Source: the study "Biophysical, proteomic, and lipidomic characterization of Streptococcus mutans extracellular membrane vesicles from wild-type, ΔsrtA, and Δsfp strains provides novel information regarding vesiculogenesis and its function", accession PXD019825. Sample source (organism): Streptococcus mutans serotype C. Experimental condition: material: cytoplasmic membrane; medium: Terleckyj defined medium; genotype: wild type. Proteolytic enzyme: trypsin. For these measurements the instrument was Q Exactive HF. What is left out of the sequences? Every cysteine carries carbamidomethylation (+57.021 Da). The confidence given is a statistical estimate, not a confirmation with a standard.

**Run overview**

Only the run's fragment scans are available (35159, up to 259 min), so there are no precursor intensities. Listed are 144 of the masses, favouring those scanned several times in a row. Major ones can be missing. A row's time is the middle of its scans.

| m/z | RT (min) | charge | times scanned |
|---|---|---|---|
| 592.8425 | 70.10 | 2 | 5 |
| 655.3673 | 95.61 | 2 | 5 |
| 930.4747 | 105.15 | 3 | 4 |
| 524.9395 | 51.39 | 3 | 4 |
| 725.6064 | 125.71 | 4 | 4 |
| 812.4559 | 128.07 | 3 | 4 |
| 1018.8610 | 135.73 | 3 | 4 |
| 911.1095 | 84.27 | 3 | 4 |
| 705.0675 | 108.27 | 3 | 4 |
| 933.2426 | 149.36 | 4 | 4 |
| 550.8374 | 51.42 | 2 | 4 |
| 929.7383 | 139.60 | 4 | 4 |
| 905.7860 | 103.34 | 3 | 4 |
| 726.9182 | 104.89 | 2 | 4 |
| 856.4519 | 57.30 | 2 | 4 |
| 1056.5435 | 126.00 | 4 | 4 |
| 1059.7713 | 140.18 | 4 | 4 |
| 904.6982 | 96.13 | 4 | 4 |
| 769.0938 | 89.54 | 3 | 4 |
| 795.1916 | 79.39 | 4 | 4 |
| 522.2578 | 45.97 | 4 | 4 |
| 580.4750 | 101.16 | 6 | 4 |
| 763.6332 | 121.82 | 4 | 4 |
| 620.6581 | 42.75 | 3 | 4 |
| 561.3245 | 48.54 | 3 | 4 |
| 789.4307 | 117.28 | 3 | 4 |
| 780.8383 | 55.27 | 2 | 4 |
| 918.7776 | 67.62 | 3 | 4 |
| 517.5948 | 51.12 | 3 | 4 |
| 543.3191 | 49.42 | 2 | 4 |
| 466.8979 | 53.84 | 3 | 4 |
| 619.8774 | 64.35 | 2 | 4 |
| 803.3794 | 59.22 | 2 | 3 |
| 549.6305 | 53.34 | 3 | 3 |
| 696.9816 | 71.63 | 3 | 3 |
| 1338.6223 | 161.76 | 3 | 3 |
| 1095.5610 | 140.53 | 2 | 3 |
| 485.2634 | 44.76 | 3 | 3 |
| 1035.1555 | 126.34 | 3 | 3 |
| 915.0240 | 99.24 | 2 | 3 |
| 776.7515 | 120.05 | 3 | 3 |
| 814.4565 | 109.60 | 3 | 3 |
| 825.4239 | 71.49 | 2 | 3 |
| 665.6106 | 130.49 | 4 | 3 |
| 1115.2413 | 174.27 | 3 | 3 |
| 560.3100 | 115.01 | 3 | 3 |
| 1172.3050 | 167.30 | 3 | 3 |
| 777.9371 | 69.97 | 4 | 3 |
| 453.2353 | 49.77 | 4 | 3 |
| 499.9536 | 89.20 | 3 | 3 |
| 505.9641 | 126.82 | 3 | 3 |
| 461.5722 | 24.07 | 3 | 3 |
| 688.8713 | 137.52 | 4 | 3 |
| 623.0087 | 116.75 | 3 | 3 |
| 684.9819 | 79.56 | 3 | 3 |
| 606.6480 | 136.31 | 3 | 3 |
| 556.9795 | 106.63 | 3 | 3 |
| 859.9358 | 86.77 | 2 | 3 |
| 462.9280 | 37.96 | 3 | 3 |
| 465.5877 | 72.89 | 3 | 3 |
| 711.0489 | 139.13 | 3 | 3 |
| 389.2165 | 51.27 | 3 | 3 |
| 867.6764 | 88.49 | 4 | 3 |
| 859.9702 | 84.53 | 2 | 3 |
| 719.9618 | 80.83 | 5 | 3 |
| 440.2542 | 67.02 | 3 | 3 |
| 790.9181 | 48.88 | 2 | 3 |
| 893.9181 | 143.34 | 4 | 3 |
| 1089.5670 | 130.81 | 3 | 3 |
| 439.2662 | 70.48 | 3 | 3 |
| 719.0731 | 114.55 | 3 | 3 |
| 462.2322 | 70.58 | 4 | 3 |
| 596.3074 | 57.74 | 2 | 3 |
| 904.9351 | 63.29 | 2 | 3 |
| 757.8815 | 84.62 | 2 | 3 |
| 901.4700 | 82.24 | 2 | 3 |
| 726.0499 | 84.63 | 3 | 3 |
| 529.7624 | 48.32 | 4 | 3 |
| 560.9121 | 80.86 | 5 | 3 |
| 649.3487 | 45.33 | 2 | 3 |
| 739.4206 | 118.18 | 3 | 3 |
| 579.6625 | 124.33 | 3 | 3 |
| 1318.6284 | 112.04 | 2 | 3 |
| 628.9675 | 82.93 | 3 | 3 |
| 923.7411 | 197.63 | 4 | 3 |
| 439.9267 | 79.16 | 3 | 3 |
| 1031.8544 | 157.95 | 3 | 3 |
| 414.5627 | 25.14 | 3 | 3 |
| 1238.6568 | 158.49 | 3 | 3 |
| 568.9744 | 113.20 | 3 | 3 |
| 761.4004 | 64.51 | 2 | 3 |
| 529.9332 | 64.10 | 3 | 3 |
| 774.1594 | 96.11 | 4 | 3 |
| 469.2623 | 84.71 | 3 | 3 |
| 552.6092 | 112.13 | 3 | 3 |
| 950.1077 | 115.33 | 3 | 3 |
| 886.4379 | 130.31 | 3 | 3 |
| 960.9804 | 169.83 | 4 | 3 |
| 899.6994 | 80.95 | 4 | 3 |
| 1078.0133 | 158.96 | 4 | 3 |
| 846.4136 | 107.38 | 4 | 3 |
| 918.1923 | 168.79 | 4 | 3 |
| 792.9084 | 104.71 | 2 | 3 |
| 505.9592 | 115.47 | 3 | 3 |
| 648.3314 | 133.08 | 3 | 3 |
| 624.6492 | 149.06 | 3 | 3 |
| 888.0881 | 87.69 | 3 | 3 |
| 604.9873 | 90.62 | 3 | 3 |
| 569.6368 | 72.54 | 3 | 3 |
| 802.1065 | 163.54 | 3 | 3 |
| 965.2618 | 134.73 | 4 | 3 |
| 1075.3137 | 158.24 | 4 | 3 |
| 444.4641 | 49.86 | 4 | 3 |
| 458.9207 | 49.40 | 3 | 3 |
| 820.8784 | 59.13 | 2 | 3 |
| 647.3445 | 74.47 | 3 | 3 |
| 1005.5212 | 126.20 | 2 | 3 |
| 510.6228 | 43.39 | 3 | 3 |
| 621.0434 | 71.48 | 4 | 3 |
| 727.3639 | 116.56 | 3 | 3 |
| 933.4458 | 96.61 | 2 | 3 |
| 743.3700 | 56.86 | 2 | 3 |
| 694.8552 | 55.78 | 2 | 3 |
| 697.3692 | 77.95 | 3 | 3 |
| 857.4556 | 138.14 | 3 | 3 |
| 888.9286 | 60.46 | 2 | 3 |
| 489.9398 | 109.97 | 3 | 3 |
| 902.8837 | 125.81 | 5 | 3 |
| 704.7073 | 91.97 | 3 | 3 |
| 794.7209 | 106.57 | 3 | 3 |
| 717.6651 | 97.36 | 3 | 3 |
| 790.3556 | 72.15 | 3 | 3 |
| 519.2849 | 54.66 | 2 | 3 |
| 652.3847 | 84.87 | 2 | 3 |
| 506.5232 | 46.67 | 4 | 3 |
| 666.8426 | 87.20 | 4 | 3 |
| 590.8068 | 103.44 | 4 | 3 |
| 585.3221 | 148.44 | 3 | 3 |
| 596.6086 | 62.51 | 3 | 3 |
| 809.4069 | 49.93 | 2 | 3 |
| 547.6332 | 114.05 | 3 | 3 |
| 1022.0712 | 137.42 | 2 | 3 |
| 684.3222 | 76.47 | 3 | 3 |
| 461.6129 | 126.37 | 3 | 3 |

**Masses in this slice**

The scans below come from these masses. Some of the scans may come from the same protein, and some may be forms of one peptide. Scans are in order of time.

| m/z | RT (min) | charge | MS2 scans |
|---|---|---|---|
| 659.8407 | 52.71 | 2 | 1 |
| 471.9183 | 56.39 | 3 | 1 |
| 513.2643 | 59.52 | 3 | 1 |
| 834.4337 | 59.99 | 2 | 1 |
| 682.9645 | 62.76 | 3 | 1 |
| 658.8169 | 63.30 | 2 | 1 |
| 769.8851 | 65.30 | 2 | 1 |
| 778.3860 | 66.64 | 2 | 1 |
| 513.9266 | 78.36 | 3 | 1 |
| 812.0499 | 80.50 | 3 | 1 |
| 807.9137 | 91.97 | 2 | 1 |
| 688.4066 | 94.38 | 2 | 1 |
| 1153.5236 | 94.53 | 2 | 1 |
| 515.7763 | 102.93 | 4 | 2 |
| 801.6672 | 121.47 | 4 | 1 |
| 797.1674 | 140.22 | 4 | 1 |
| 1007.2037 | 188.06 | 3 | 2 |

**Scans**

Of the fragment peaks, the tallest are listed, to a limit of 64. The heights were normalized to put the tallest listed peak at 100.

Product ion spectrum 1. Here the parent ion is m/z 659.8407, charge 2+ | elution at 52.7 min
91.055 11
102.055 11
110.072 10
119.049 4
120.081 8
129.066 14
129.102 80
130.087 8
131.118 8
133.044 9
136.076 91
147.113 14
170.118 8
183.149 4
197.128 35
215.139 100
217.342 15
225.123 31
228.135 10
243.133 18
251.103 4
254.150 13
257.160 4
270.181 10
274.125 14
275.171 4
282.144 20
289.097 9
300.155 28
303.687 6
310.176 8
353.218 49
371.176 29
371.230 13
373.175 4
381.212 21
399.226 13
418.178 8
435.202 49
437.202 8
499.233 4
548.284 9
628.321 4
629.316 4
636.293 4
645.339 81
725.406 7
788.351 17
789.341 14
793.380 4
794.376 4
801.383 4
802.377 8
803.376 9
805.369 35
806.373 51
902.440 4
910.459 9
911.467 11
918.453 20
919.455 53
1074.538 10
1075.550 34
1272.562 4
Fragment ions: 147.113 [y1+ +K], 275.171 [y2+ +Q], 435.202 [y3+ +C], 548.284 [y4+ +I], 645.339 [y5+ +P], 805.369 [y6+ +C], 918.453 [y7+ +I], 1074.538 [y9+ +GV], 243.133 [b2+ +EI], 300.155 [b3+ +G], 399.226 [b4+ +V], 129.102 [y1-H2O+], 130.087 [y1-NH3+], 257.160 [y2-H2O+], 418.178 [y3-NH3+], 225.123 [b2-H2O+], 282.144 [b3-H2O+], 381.212 [b4-H2O+], 102.055 [a1+], 215.139 [a2+], 371.230 [a4+], 270.181 [internal-IGV], 289.097 [internal-CQ], 371.176 [internal-ICP], 499.233 [internal-PICQ], 133.044 [imm. C(cam)], 806.373 [y6+ M+1], 919.455 [y7+ M+1], 1075.550 [y9+ M+1]
Shortlist: {"EIGVICPICQK isolated at M+2": "near certain"}

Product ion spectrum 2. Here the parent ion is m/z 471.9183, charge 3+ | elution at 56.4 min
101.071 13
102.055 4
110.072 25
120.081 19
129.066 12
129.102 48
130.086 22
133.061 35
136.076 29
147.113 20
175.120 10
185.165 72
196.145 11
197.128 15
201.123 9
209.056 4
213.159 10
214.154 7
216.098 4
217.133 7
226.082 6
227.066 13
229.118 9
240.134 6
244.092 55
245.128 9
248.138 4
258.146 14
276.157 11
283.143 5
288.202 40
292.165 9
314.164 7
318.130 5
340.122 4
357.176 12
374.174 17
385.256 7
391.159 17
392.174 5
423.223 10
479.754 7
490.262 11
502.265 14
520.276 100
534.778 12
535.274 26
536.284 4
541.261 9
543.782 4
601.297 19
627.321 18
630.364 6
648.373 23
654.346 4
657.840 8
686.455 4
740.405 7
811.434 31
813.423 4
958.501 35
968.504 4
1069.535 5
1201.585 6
Fragment ions: 147.113 [y1+ +K], 276.157 [y2+ +E], 423.223 [y3+ +F], 520.276 [y4+ +P], 648.373 [y5+ +K], 811.434 [y6+ +Y], 958.501 [y7+ +F], 479.754 [y7++], 543.782 [y8++ +Q], 1201.585 [y9+ +D], 601.297 [y9++], 657.840 [y10++ +I], 213.159 [b2+ +VI], 129.102 [y1-H2O+], 130.086 [y1-NH3+], 258.146 [y2-H2O+], 502.265 [y4-H2O+], 630.364 [y5-H2O+], 1069.535 [y8-NH3+], 534.778 [y8-H2O++], 535.274 [y8-NH3++], 185.165 [a2+], 201.123 [internal-ID-CO], 216.098 [internal-DQ-CO], 217.133 [internal-PF-CO], 229.118 [internal-ID], 244.092 [internal-DQ], 245.128 [internal-PF], 292.165 [internal-YK], 357.176 [internal-IDQ], 391.159 [internal-DQF], 536.284 [internal-FYKP], 101.071 [imm. Q], 102.055 [imm. E], 120.081 [imm. F], 136.076 [imm. Y]
Shortlist: {"VIDQFYKPFEK": "near certain"}

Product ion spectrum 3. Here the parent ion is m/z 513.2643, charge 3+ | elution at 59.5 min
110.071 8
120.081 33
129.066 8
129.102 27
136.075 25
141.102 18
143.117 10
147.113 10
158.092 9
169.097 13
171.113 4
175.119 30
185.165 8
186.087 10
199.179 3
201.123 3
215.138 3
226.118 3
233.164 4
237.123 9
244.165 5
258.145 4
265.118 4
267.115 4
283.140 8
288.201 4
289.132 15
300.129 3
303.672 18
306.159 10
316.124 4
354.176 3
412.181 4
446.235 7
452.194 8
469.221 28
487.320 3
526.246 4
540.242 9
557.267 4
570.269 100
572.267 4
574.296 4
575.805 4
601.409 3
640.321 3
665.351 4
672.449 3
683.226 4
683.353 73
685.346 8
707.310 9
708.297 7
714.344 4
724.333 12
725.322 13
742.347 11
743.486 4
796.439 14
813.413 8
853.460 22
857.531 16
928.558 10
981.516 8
Fragment ions: 175.119 [y1+ +R], 306.159 [y2+ +M], 469.221 [y3+ +Y], 570.269 [y4+ +T], 683.353 [y5+ +I], 796.439 [y6+ +L], 853.460 [y7+ +G], 981.516 [y8+ +Q], 171.113 [b2+ +LG], 258.145 [b3+ +S], 557.267 [b6+ +NGQ], 742.347 [b8+ +QG], 158.092 [y1-NH3+], 289.132 [y2-NH3+], 452.194 [y3-NH3+], 354.176 [b4-H2O+], 412.181 [b5-NH3+], 540.242 [b6-NH3+], 724.333 [b8-H2O+], 725.322 [b8-NH3+], 143.117 [a2+], 186.087 [internal-GQ], 215.138 [internal-IT], 237.123 [internal-TY-CO], 265.118 [internal-TY], 300.129 [internal-NGQ], 316.124 [internal-GSNG], 136.075 [imm. Y]
Shortlist: {"LGSNGQQGLITYMR": "near certain"}

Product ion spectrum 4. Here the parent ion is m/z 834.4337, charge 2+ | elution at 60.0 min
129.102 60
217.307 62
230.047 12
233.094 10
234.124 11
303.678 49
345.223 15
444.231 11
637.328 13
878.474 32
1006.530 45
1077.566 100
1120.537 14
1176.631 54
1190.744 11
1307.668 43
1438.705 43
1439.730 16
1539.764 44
Fragment ions: 345.223 [y3+ +GIR], 637.328 [y5+ +YE], 878.474 [y7+ +QL], 1006.530 [y8+ +Q], 1077.566 [y9+ +A], 1176.631 [y10+ +V], 1307.668 [y11+ +M], 1438.705 [y12+ +M], 1539.764 [y13+ +T], 233.094 [internal-TM]
Shortlist: {"KTMMVAQQLYEGIR": "near certain"}

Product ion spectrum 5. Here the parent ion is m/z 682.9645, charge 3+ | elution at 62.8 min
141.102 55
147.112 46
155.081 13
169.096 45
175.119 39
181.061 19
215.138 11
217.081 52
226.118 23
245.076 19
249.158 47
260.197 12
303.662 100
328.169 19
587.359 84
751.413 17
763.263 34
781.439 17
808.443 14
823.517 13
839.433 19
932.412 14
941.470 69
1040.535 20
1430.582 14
Fragment ions: 147.112 [y1+ +K], 260.197 [y2+ +I], 587.359 [y5+ +PMV], 781.439 [y7+ +GH], 941.470 [y8+ +C], 1040.535 [y9+ +V], 245.076 [b2+ +DE], 217.081 [a2+], 226.118 [internal-PAG], 328.169 [internal-PMV]
Shortlist: {"DEPAGFDCDVCGHPMVIK": "very likely"}

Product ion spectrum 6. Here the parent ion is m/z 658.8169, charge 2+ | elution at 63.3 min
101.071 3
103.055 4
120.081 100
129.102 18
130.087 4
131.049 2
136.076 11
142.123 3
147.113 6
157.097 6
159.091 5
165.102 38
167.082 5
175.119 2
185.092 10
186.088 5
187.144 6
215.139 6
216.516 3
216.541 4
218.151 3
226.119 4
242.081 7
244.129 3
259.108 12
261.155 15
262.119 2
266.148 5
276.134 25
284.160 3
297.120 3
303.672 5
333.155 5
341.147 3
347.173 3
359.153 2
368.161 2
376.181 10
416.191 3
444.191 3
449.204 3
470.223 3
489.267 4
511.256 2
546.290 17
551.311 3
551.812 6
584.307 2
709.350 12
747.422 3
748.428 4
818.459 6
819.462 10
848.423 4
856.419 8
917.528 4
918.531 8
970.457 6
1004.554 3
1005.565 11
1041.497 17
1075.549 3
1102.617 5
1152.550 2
Fragment ions: 147.113 [y1+ +K], 261.155 [y2+ +N], 376.181 [y3+ +D], 489.267 [y4+ +L], 546.290 [y5+ +G], 709.350 [y6+ +Y], 856.419 [y7+ +F], 970.457 [y8+ +N], 1041.497 [y9+ +A], 276.134 [b2+ +FQ], 347.173 [b3+ +A], 129.102 [y1-H2O+], 130.087 [y1-NH3+], 244.129 [y2-NH3+], 359.153 [y3-NH3+], 259.108 [b2-NH3+], 444.191 [b4-NH3+], 186.088 [internal-AN], 262.119 [internal-NF], 333.155 [internal-ANF], 368.161 [internal-FYG], 449.204 [internal-YGLD], 101.071 [imm. Q], 120.081 [imm. F], 136.076 [imm. Y]
Shortlist: {"FQANFYGLDNK": "near certain"}
Apparently also in the isolation window: LTPSVADITTVAK (2+), giving 215.139 [b2+], 218.151 [y2+], 747.422 [y7+], 818.459 [y8+], 917.528 [y9+], 1004.554 [y10+]

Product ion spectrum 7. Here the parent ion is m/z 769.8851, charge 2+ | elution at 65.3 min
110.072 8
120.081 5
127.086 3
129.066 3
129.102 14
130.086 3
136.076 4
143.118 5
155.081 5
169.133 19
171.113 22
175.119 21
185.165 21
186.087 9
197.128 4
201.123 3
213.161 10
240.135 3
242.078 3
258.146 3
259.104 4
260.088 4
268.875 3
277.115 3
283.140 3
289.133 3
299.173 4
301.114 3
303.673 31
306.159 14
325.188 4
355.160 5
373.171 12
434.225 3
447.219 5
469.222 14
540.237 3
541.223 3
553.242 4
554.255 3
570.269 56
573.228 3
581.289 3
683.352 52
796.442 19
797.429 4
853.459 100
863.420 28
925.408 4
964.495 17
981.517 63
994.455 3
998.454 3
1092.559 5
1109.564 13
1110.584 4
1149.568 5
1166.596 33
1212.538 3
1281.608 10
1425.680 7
Compared with scan 3, the neutral mass is about 0.98 Da heavier. Recurring here: scan 3's y1+, y2+, y3+, y4+, y5+, y6+, y7+ and y8+.
Fragment ions: 175.119 [y1+ +R], 306.159 [y2+ +M], 469.222 [y3+ +Y], 570.269 [y4+ +T], 683.352 [y5+ +I], 796.442 [y6+ +L], 853.459 [y7+ +G], 981.517 [y8+ +Q], 1166.596 [y10+ +GQ], 1425.680 [y13+ +GSN(+0.98)], 171.113 [b2+ +LG], 258.146 [b3+ +S], 373.171 [b4+ +N(+0.98)], 289.133 [y2-NH3+], 553.242 [y4-NH3+], 964.495 [y8-NH3+], 1092.559 [y9-NH3+], 1149.568 [y10-NH3+], 240.135 [b3-H2O+], 355.160 [b4-H2O+], 540.237 [b6-H2O+], 541.223 [b6-NH3+], 143.118 [a2+], 186.087 [internal-GQ], 242.078 [internal-GSN(+0.98)-H2O], 260.088 [internal-GSN(+0.98)], 299.173 [internal-QGL], 301.114 [internal-N(+0.98)GQ], 136.076 [imm. Y]
Shortlist: {"LGSN(+0.98)GQQGLITYMR": "near certain"}

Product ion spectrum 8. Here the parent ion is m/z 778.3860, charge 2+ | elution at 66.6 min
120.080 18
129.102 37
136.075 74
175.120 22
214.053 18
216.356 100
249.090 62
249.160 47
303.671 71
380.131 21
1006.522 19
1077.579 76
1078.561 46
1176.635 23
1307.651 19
Compared with scan 4, this peptide measures about 112.10 Da lighter. Shared peaks include that scan's y8+, y9+ and y10+.
Fragment ions: 175.120 [y1+ +R], 1006.522 [y8+], 1077.579 [y9+ +A], 1176.635 [y10+ +V], 249.090 [b2+ +TM(+15.99)], 380.131 [b3+ +M], 136.075 [imm. Y]
Shortlist: {"TM(+15.99)MVAQQLYEGIR": "very likely"}

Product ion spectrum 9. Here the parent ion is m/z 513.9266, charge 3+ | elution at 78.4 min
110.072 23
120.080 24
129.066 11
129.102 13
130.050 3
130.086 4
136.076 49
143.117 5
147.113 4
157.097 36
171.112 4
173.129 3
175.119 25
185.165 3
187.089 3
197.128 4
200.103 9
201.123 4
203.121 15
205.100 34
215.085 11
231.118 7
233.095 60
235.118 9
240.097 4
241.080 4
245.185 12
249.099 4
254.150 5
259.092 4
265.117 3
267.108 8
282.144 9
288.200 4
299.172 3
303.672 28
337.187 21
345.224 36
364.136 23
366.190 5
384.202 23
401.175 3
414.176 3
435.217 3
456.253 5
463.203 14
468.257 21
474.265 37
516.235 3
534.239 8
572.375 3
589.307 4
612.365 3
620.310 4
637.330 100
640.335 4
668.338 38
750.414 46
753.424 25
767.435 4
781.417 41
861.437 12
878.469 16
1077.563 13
Compared with scan 8, this peptide measures about 16.00 Da lighter. Shared peaks include that scan's y1+ and y9+. Moved by the same mass: scan 8's b2+ to 233.095, b3+ to 364.136.
Fragment ions: 175.119 [y1+ +R], 288.200 [y2+ +I], 345.224 [y3+ +G], 474.265 [y4+ +E], 637.330 [y5+ +Y], 750.414 [y6+ +L], 878.469 [y7+ +Q], 1077.563 [y9+ +AQ], 233.095 [b2+ +TM], 364.136 [b3+ +M], 463.203 [b4+ +V], 534.239 [b5+ +A], 456.253 [y4-H2O+], 861.437 [y7-NH3+], 215.085 [b2-H2O+], 516.235 [b5-H2O+], 205.100 [a2+], 143.117 [internal-VA-CO], 171.112 [internal-VA], 200.103 [internal-AQ], 299.172 [internal-VAQ], 136.076 [imm. Y]
Shortlist: {"TMMVAQQLYEGIR": "near certain"}

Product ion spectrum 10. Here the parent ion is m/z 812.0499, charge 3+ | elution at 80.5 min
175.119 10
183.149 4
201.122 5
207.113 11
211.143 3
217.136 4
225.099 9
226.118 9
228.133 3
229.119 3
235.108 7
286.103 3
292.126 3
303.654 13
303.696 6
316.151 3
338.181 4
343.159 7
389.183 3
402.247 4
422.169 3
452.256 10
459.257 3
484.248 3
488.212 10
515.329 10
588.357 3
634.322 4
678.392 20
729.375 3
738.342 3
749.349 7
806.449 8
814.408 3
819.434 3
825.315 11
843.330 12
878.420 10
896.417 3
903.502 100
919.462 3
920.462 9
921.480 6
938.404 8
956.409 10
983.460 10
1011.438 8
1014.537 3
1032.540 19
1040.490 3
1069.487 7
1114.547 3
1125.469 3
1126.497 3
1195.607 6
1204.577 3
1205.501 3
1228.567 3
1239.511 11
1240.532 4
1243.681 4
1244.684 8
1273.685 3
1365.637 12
Fragment ions: 175.119 [y1+ +R], 402.247 [y3+ +NI], 515.329 [y4+ +I], 678.392 [y5+ +Y], 806.449 [y6+ +Q], 903.502 [y7+ +P], 452.256 [y7++], 1032.540 [y8+ +E], 1195.607 [y9+ +Y], 634.322 [b6+], 749.349 [b7+ +D], 896.417 [b8+ +F], 1011.438 [b9+ +D], 1014.537 [y8-H2O+], 201.122 [internal-SI], 226.118 [internal-PQ], 228.133 [internal-IN], 229.119 [internal-ID], 292.126 [internal-QY], 316.151 [internal-SID], 389.183 [internal-PQY]
Shortlist: {"KSSMSIDFDNNYEPQYINIR": "near certain"}

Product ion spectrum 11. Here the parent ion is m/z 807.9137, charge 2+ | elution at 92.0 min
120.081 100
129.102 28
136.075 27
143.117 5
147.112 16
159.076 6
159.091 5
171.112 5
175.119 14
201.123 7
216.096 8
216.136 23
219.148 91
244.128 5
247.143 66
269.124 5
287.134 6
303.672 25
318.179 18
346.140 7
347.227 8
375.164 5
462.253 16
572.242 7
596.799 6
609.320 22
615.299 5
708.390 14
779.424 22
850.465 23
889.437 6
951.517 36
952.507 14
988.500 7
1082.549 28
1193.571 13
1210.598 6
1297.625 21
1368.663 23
Fragment ions: 147.112 [y1+ +K], 347.227 [y3+ +TV], 462.253 [y4+ +D], 609.320 [y5+ +F], 708.390 [y6+ +V], 779.424 [y7+ +A], 850.465 [y8+ +A], 951.517 [y9+ +T], 1082.549 [y10+ +M], 1210.598 [y11+ +Q], 1297.625 [y12+ +S], 1368.663 [y13+ +A], 247.143 [b2+ +FV], 318.179 [b3+ +A], 129.102 [y1-H2O+], 1193.571 [y11-NH3+], 596.799 [y11-H2O++], 988.500 [b10-H2O+], 219.148 [a2+], 143.117 [internal-VA-CO], 159.076 [internal-AS], 171.112 [internal-VA], 201.123 [internal-TV], 216.096 [internal-SQ], 244.128 [internal-TAA], 269.124 [internal-ASQ-H2O], 287.134 [internal-ASQ], 120.081 [imm. F]
Shortlist: {"FVASQMTAAVFDTVK": "near certain"}

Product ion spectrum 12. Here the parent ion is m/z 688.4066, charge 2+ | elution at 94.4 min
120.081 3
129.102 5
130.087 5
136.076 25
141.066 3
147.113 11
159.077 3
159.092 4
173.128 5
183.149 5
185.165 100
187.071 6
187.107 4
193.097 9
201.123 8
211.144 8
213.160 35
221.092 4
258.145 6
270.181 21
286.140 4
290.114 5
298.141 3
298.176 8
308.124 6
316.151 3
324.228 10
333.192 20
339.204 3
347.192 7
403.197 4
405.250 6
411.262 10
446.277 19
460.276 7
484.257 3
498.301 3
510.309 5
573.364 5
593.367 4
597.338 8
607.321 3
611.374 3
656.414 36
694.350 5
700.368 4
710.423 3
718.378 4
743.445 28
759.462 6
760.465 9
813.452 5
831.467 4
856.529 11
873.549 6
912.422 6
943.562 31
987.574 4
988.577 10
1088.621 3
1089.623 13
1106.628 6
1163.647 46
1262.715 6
Fragment ions: 147.113 [y1+ +K], 333.192 [y2+ +W], 446.277 [y3+ +L], 656.414 [y5+ +PI], 743.445 [y6+ +S], 856.529 [y7+ +I], 943.562 [y8+ +S], 1106.628 [y9+ +Y], 1163.647 [y10+ +G], 1262.715 [y11+ +V], 213.160 [b2+ +IV], 270.181 [b3+ +G], 129.102 [y1-H2O+], 130.087 [y1-NH3+], 1088.621 [y9-H2O+], 185.165 [a2+], 173.128 [internal-SI-CO], 183.149 [internal-PI-CO], 193.097 [internal-GY-CO], 201.123 [internal-SI], 211.144 [internal-PI], 221.092 [internal-GY], 290.114 [internal-GYS-H2O], 298.176 [internal-ISP], 308.124 [internal-GYS], 324.228 [internal-PIL], 411.262 [internal-ISPI], 510.309 [internal-PILW], 136.076 [imm. Y], 159.092 [imm. W]
Shortlist: {"IVGYSISPILWK": "very likely"}

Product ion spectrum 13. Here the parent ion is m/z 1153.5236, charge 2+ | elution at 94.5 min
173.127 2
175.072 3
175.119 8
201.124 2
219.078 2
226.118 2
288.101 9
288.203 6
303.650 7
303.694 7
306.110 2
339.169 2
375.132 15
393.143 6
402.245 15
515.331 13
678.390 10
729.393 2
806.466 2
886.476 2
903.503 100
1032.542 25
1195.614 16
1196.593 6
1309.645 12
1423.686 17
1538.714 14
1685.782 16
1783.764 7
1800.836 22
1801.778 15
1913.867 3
Relative to scan 10, this peptide measures about 128.10 Da lighter. The peaks in common include that scan's y1+, y3+, y4+, y5+, y6+, y7+, y8+ and y9+.
Fragment ions: 175.119 [y1+ +R], 288.203 [y2+ +I], 402.245 [y3+ +N], 515.331 [y4+ +I], 678.390 [y5+ +Y], 806.466 [y6+ +Q], 903.503 [y7+ +P], 1032.542 [y8+ +E], 1195.614 [y9+ +Y], 1309.645 [y10+ +N], 1423.686 [y11+ +N], 1538.714 [y12+ +D], 1685.782 [y13+ +F], 1800.836 [y14+ +D], 1913.867 [y15+ +I], 175.072 [b2+ +SS], 306.110 [b3+ +M], 393.143 [b4+ +S], 886.476 [y7-NH3+], 1783.764 [y14-NH3+], 288.101 [b3-H2O+], 375.132 [b4-H2O+], 173.127 [internal-SI-CO], 201.124 [internal-SI], 219.078 [internal-SM], 226.118 [internal-PQ], 729.393 [internal-PQYINI]
Shortlist: {"SSMSIDFDNNYEPQYINIR": "near certain"}

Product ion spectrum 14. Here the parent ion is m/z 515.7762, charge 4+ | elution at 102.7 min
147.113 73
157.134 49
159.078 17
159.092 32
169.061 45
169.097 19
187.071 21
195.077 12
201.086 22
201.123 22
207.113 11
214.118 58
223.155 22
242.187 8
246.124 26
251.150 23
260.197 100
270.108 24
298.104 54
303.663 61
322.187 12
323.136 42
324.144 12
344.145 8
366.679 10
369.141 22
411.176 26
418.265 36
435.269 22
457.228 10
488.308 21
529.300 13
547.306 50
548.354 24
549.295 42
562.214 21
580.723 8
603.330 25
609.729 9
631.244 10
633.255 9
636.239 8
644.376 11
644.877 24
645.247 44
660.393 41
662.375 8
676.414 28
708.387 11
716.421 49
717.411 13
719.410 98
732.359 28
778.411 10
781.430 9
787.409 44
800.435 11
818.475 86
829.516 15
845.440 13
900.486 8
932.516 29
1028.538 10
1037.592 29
Fragment ions: 147.113 [y1+ +K], 260.197 [y2+ +L], 488.308 [y4+ +LD], 603.330 [y5+ +D], 716.421 [y6+ +L], 829.516 [y7+ +I], 1037.592 [y9+ +AH], 644.376 [y11++ +HL], 187.071 [b2+ +EG], 242.187 [y2-H2O+], 169.061 [b2-H2O+], 298.104 [b3-H2O+], 369.141 [b4-H2O+], 159.078 [a2+], 322.187 [internal-HLA], 344.145 [internal-DLD], 411.176 [internal-SWH], 435.269 [internal-LAHI], 457.228 [internal-LDLD], 159.092 [imm. W]
Shortlist: {"EGEAISWHLAHILDLDLK": "near certain"}

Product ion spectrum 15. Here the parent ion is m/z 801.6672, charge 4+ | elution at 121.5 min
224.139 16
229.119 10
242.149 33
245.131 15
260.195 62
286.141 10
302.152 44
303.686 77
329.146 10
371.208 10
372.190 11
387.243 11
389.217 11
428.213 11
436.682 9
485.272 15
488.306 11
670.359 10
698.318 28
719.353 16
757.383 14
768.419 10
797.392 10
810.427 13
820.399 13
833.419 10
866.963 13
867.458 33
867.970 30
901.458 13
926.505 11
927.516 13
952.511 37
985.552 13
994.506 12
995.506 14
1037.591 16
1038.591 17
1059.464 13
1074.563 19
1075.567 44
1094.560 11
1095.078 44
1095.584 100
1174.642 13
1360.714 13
Fragment ions: 260.195 [y2+ +LK], 488.306 [y4+ +LD], 1037.591 [y9+], 242.149 [b2+ +QI], 389.217 [b3+ +F], 224.139 [b2-H2O+], 371.208 [b3-H2O+], 372.190 [b3-NH3+], 485.272 [b4-NH3+], 757.383 [b7-H2O+], 1038.591 [y9+ M+1]
Shortlist: {"QIFLASDPDREGEAISWHLAHILDLDLK isolated at M+1": "toss-up"}

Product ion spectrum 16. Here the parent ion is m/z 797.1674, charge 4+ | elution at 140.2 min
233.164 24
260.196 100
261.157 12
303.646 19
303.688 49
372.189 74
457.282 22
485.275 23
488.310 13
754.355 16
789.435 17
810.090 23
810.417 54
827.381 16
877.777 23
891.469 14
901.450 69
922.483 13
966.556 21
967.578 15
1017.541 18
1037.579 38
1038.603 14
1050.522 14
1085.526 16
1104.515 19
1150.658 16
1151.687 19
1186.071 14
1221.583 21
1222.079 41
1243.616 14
Fragment ions: 260.196 [y2+ +LK], 488.310 [y4+ +LD], 966.556 [y8+], 810.090 [y21+++], 372.189 [b3+ +(-17.03)-QIF], 485.275 [b4+ +L], 457.282 [a4+], 810.417 [y21+++ M+1]
Shortlist: {"(-17.03)-QIFLASDPDREGEAISWHLAHILDLDLK": "very likely"}

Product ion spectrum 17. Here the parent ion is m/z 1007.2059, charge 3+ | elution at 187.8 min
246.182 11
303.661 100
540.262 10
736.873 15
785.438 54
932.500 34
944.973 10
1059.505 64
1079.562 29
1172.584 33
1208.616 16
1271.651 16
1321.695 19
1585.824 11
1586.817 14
Fragment ions: 246.182 [y2+ +VK], 785.438 [y7+], 932.500 [y8+ +F], 1079.562 [y9+ +F], 1208.616 [y10+ +E], 1321.695 [y11+ +I], 1059.505 [b9+], 1172.584 [b10+ +I], 1271.651 [b11+ +V], 736.873 [b13++ +NS], 1585.824 [b14+ +L], 540.262 [internal-PDIVD], 1586.817 [b14+ M+1]
Shortlist: {"RFEPTELGEIVNSLIIEFFPDIVDVK": "very likely"}

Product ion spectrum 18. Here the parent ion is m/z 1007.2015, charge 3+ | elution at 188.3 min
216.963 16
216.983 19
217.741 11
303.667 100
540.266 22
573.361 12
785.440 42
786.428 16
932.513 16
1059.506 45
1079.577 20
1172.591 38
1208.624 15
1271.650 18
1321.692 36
Same precursor as scan 17. The peaks in common include scan 17's b9+, b10+, b11+, y7+, y8+, y9+, y10+ and y11+.
Fragment ions: 573.361 [y5+], 785.440 [y7+ +PD], 932.513 [y8+ +F], 1079.577 [y9+ +F], 1208.624 [y10+ +E], 1321.692 [y11+ +I], 1059.506 [b9+], 1172.591 [b10+ +I], 1271.650 [b11+ +V], 540.266 [internal-PDIVD]
Shortlist: {"RFEPTELGEIVNSLIIEFFPDIVDVK": "very likely"}

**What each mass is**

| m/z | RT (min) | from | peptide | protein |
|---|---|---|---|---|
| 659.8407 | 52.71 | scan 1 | EIGVICPICQK isolated at M+2 | topA |
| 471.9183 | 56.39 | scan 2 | VIDQFYKPFEK | topA |
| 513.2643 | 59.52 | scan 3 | LGSNGQQGLITYMR | topA |
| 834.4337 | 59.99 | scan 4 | KTMMVAQQLYEGIR | topA |
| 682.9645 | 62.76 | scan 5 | DEPAGFDCDVCGHPMVIK | topA |
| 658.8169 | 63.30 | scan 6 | FQANFYGLDNK | topA |
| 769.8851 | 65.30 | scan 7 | LGSN(+0.98)GQQGLITYMR | topA |
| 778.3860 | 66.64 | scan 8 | TM(+15.99)MVAQQLYEGIR | topA |
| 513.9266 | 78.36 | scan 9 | TMMVAQQLYEGIR | topA |
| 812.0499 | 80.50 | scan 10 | KSSMSIDFDNNYEPQYINIR | topA |
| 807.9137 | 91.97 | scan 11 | FVASQMTAAVFDTVK | topA |
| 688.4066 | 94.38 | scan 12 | IVGYSISPILWK | topA |
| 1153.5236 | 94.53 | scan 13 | SSMSIDFDNNYEPQYINIR | topA |
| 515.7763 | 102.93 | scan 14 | EGEAISWHLAHILDLDLK | topA |
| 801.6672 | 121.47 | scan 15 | QIFLASDPDREGEAISWHLAHILDLDLK isolated at M+1 (uncertain) | topA, if the peptide is right |
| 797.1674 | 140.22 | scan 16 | (-17.03)-QIFLASDPDREGEAISWHLAHILDLDLK | topA |
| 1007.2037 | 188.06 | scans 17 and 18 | RFEPTELGEIVNSLIIEFFPDIVDVK | topA |

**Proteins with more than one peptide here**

- Scans 1, 2, 3, 4, 5, 6, 7, 8, 9, 10, 11, 12, 13, 14, 16, 17 and 18: 14 peptides of DNA topoisomerase 1 (topA, Q8DUD3). These scans cover residues 57-76, 94-121, 163-174, 222-232, 291-318, 395-409, 510-535, 557-567, 583-600 and 625-635 of its 705 residues. Scan 15 may belong here too.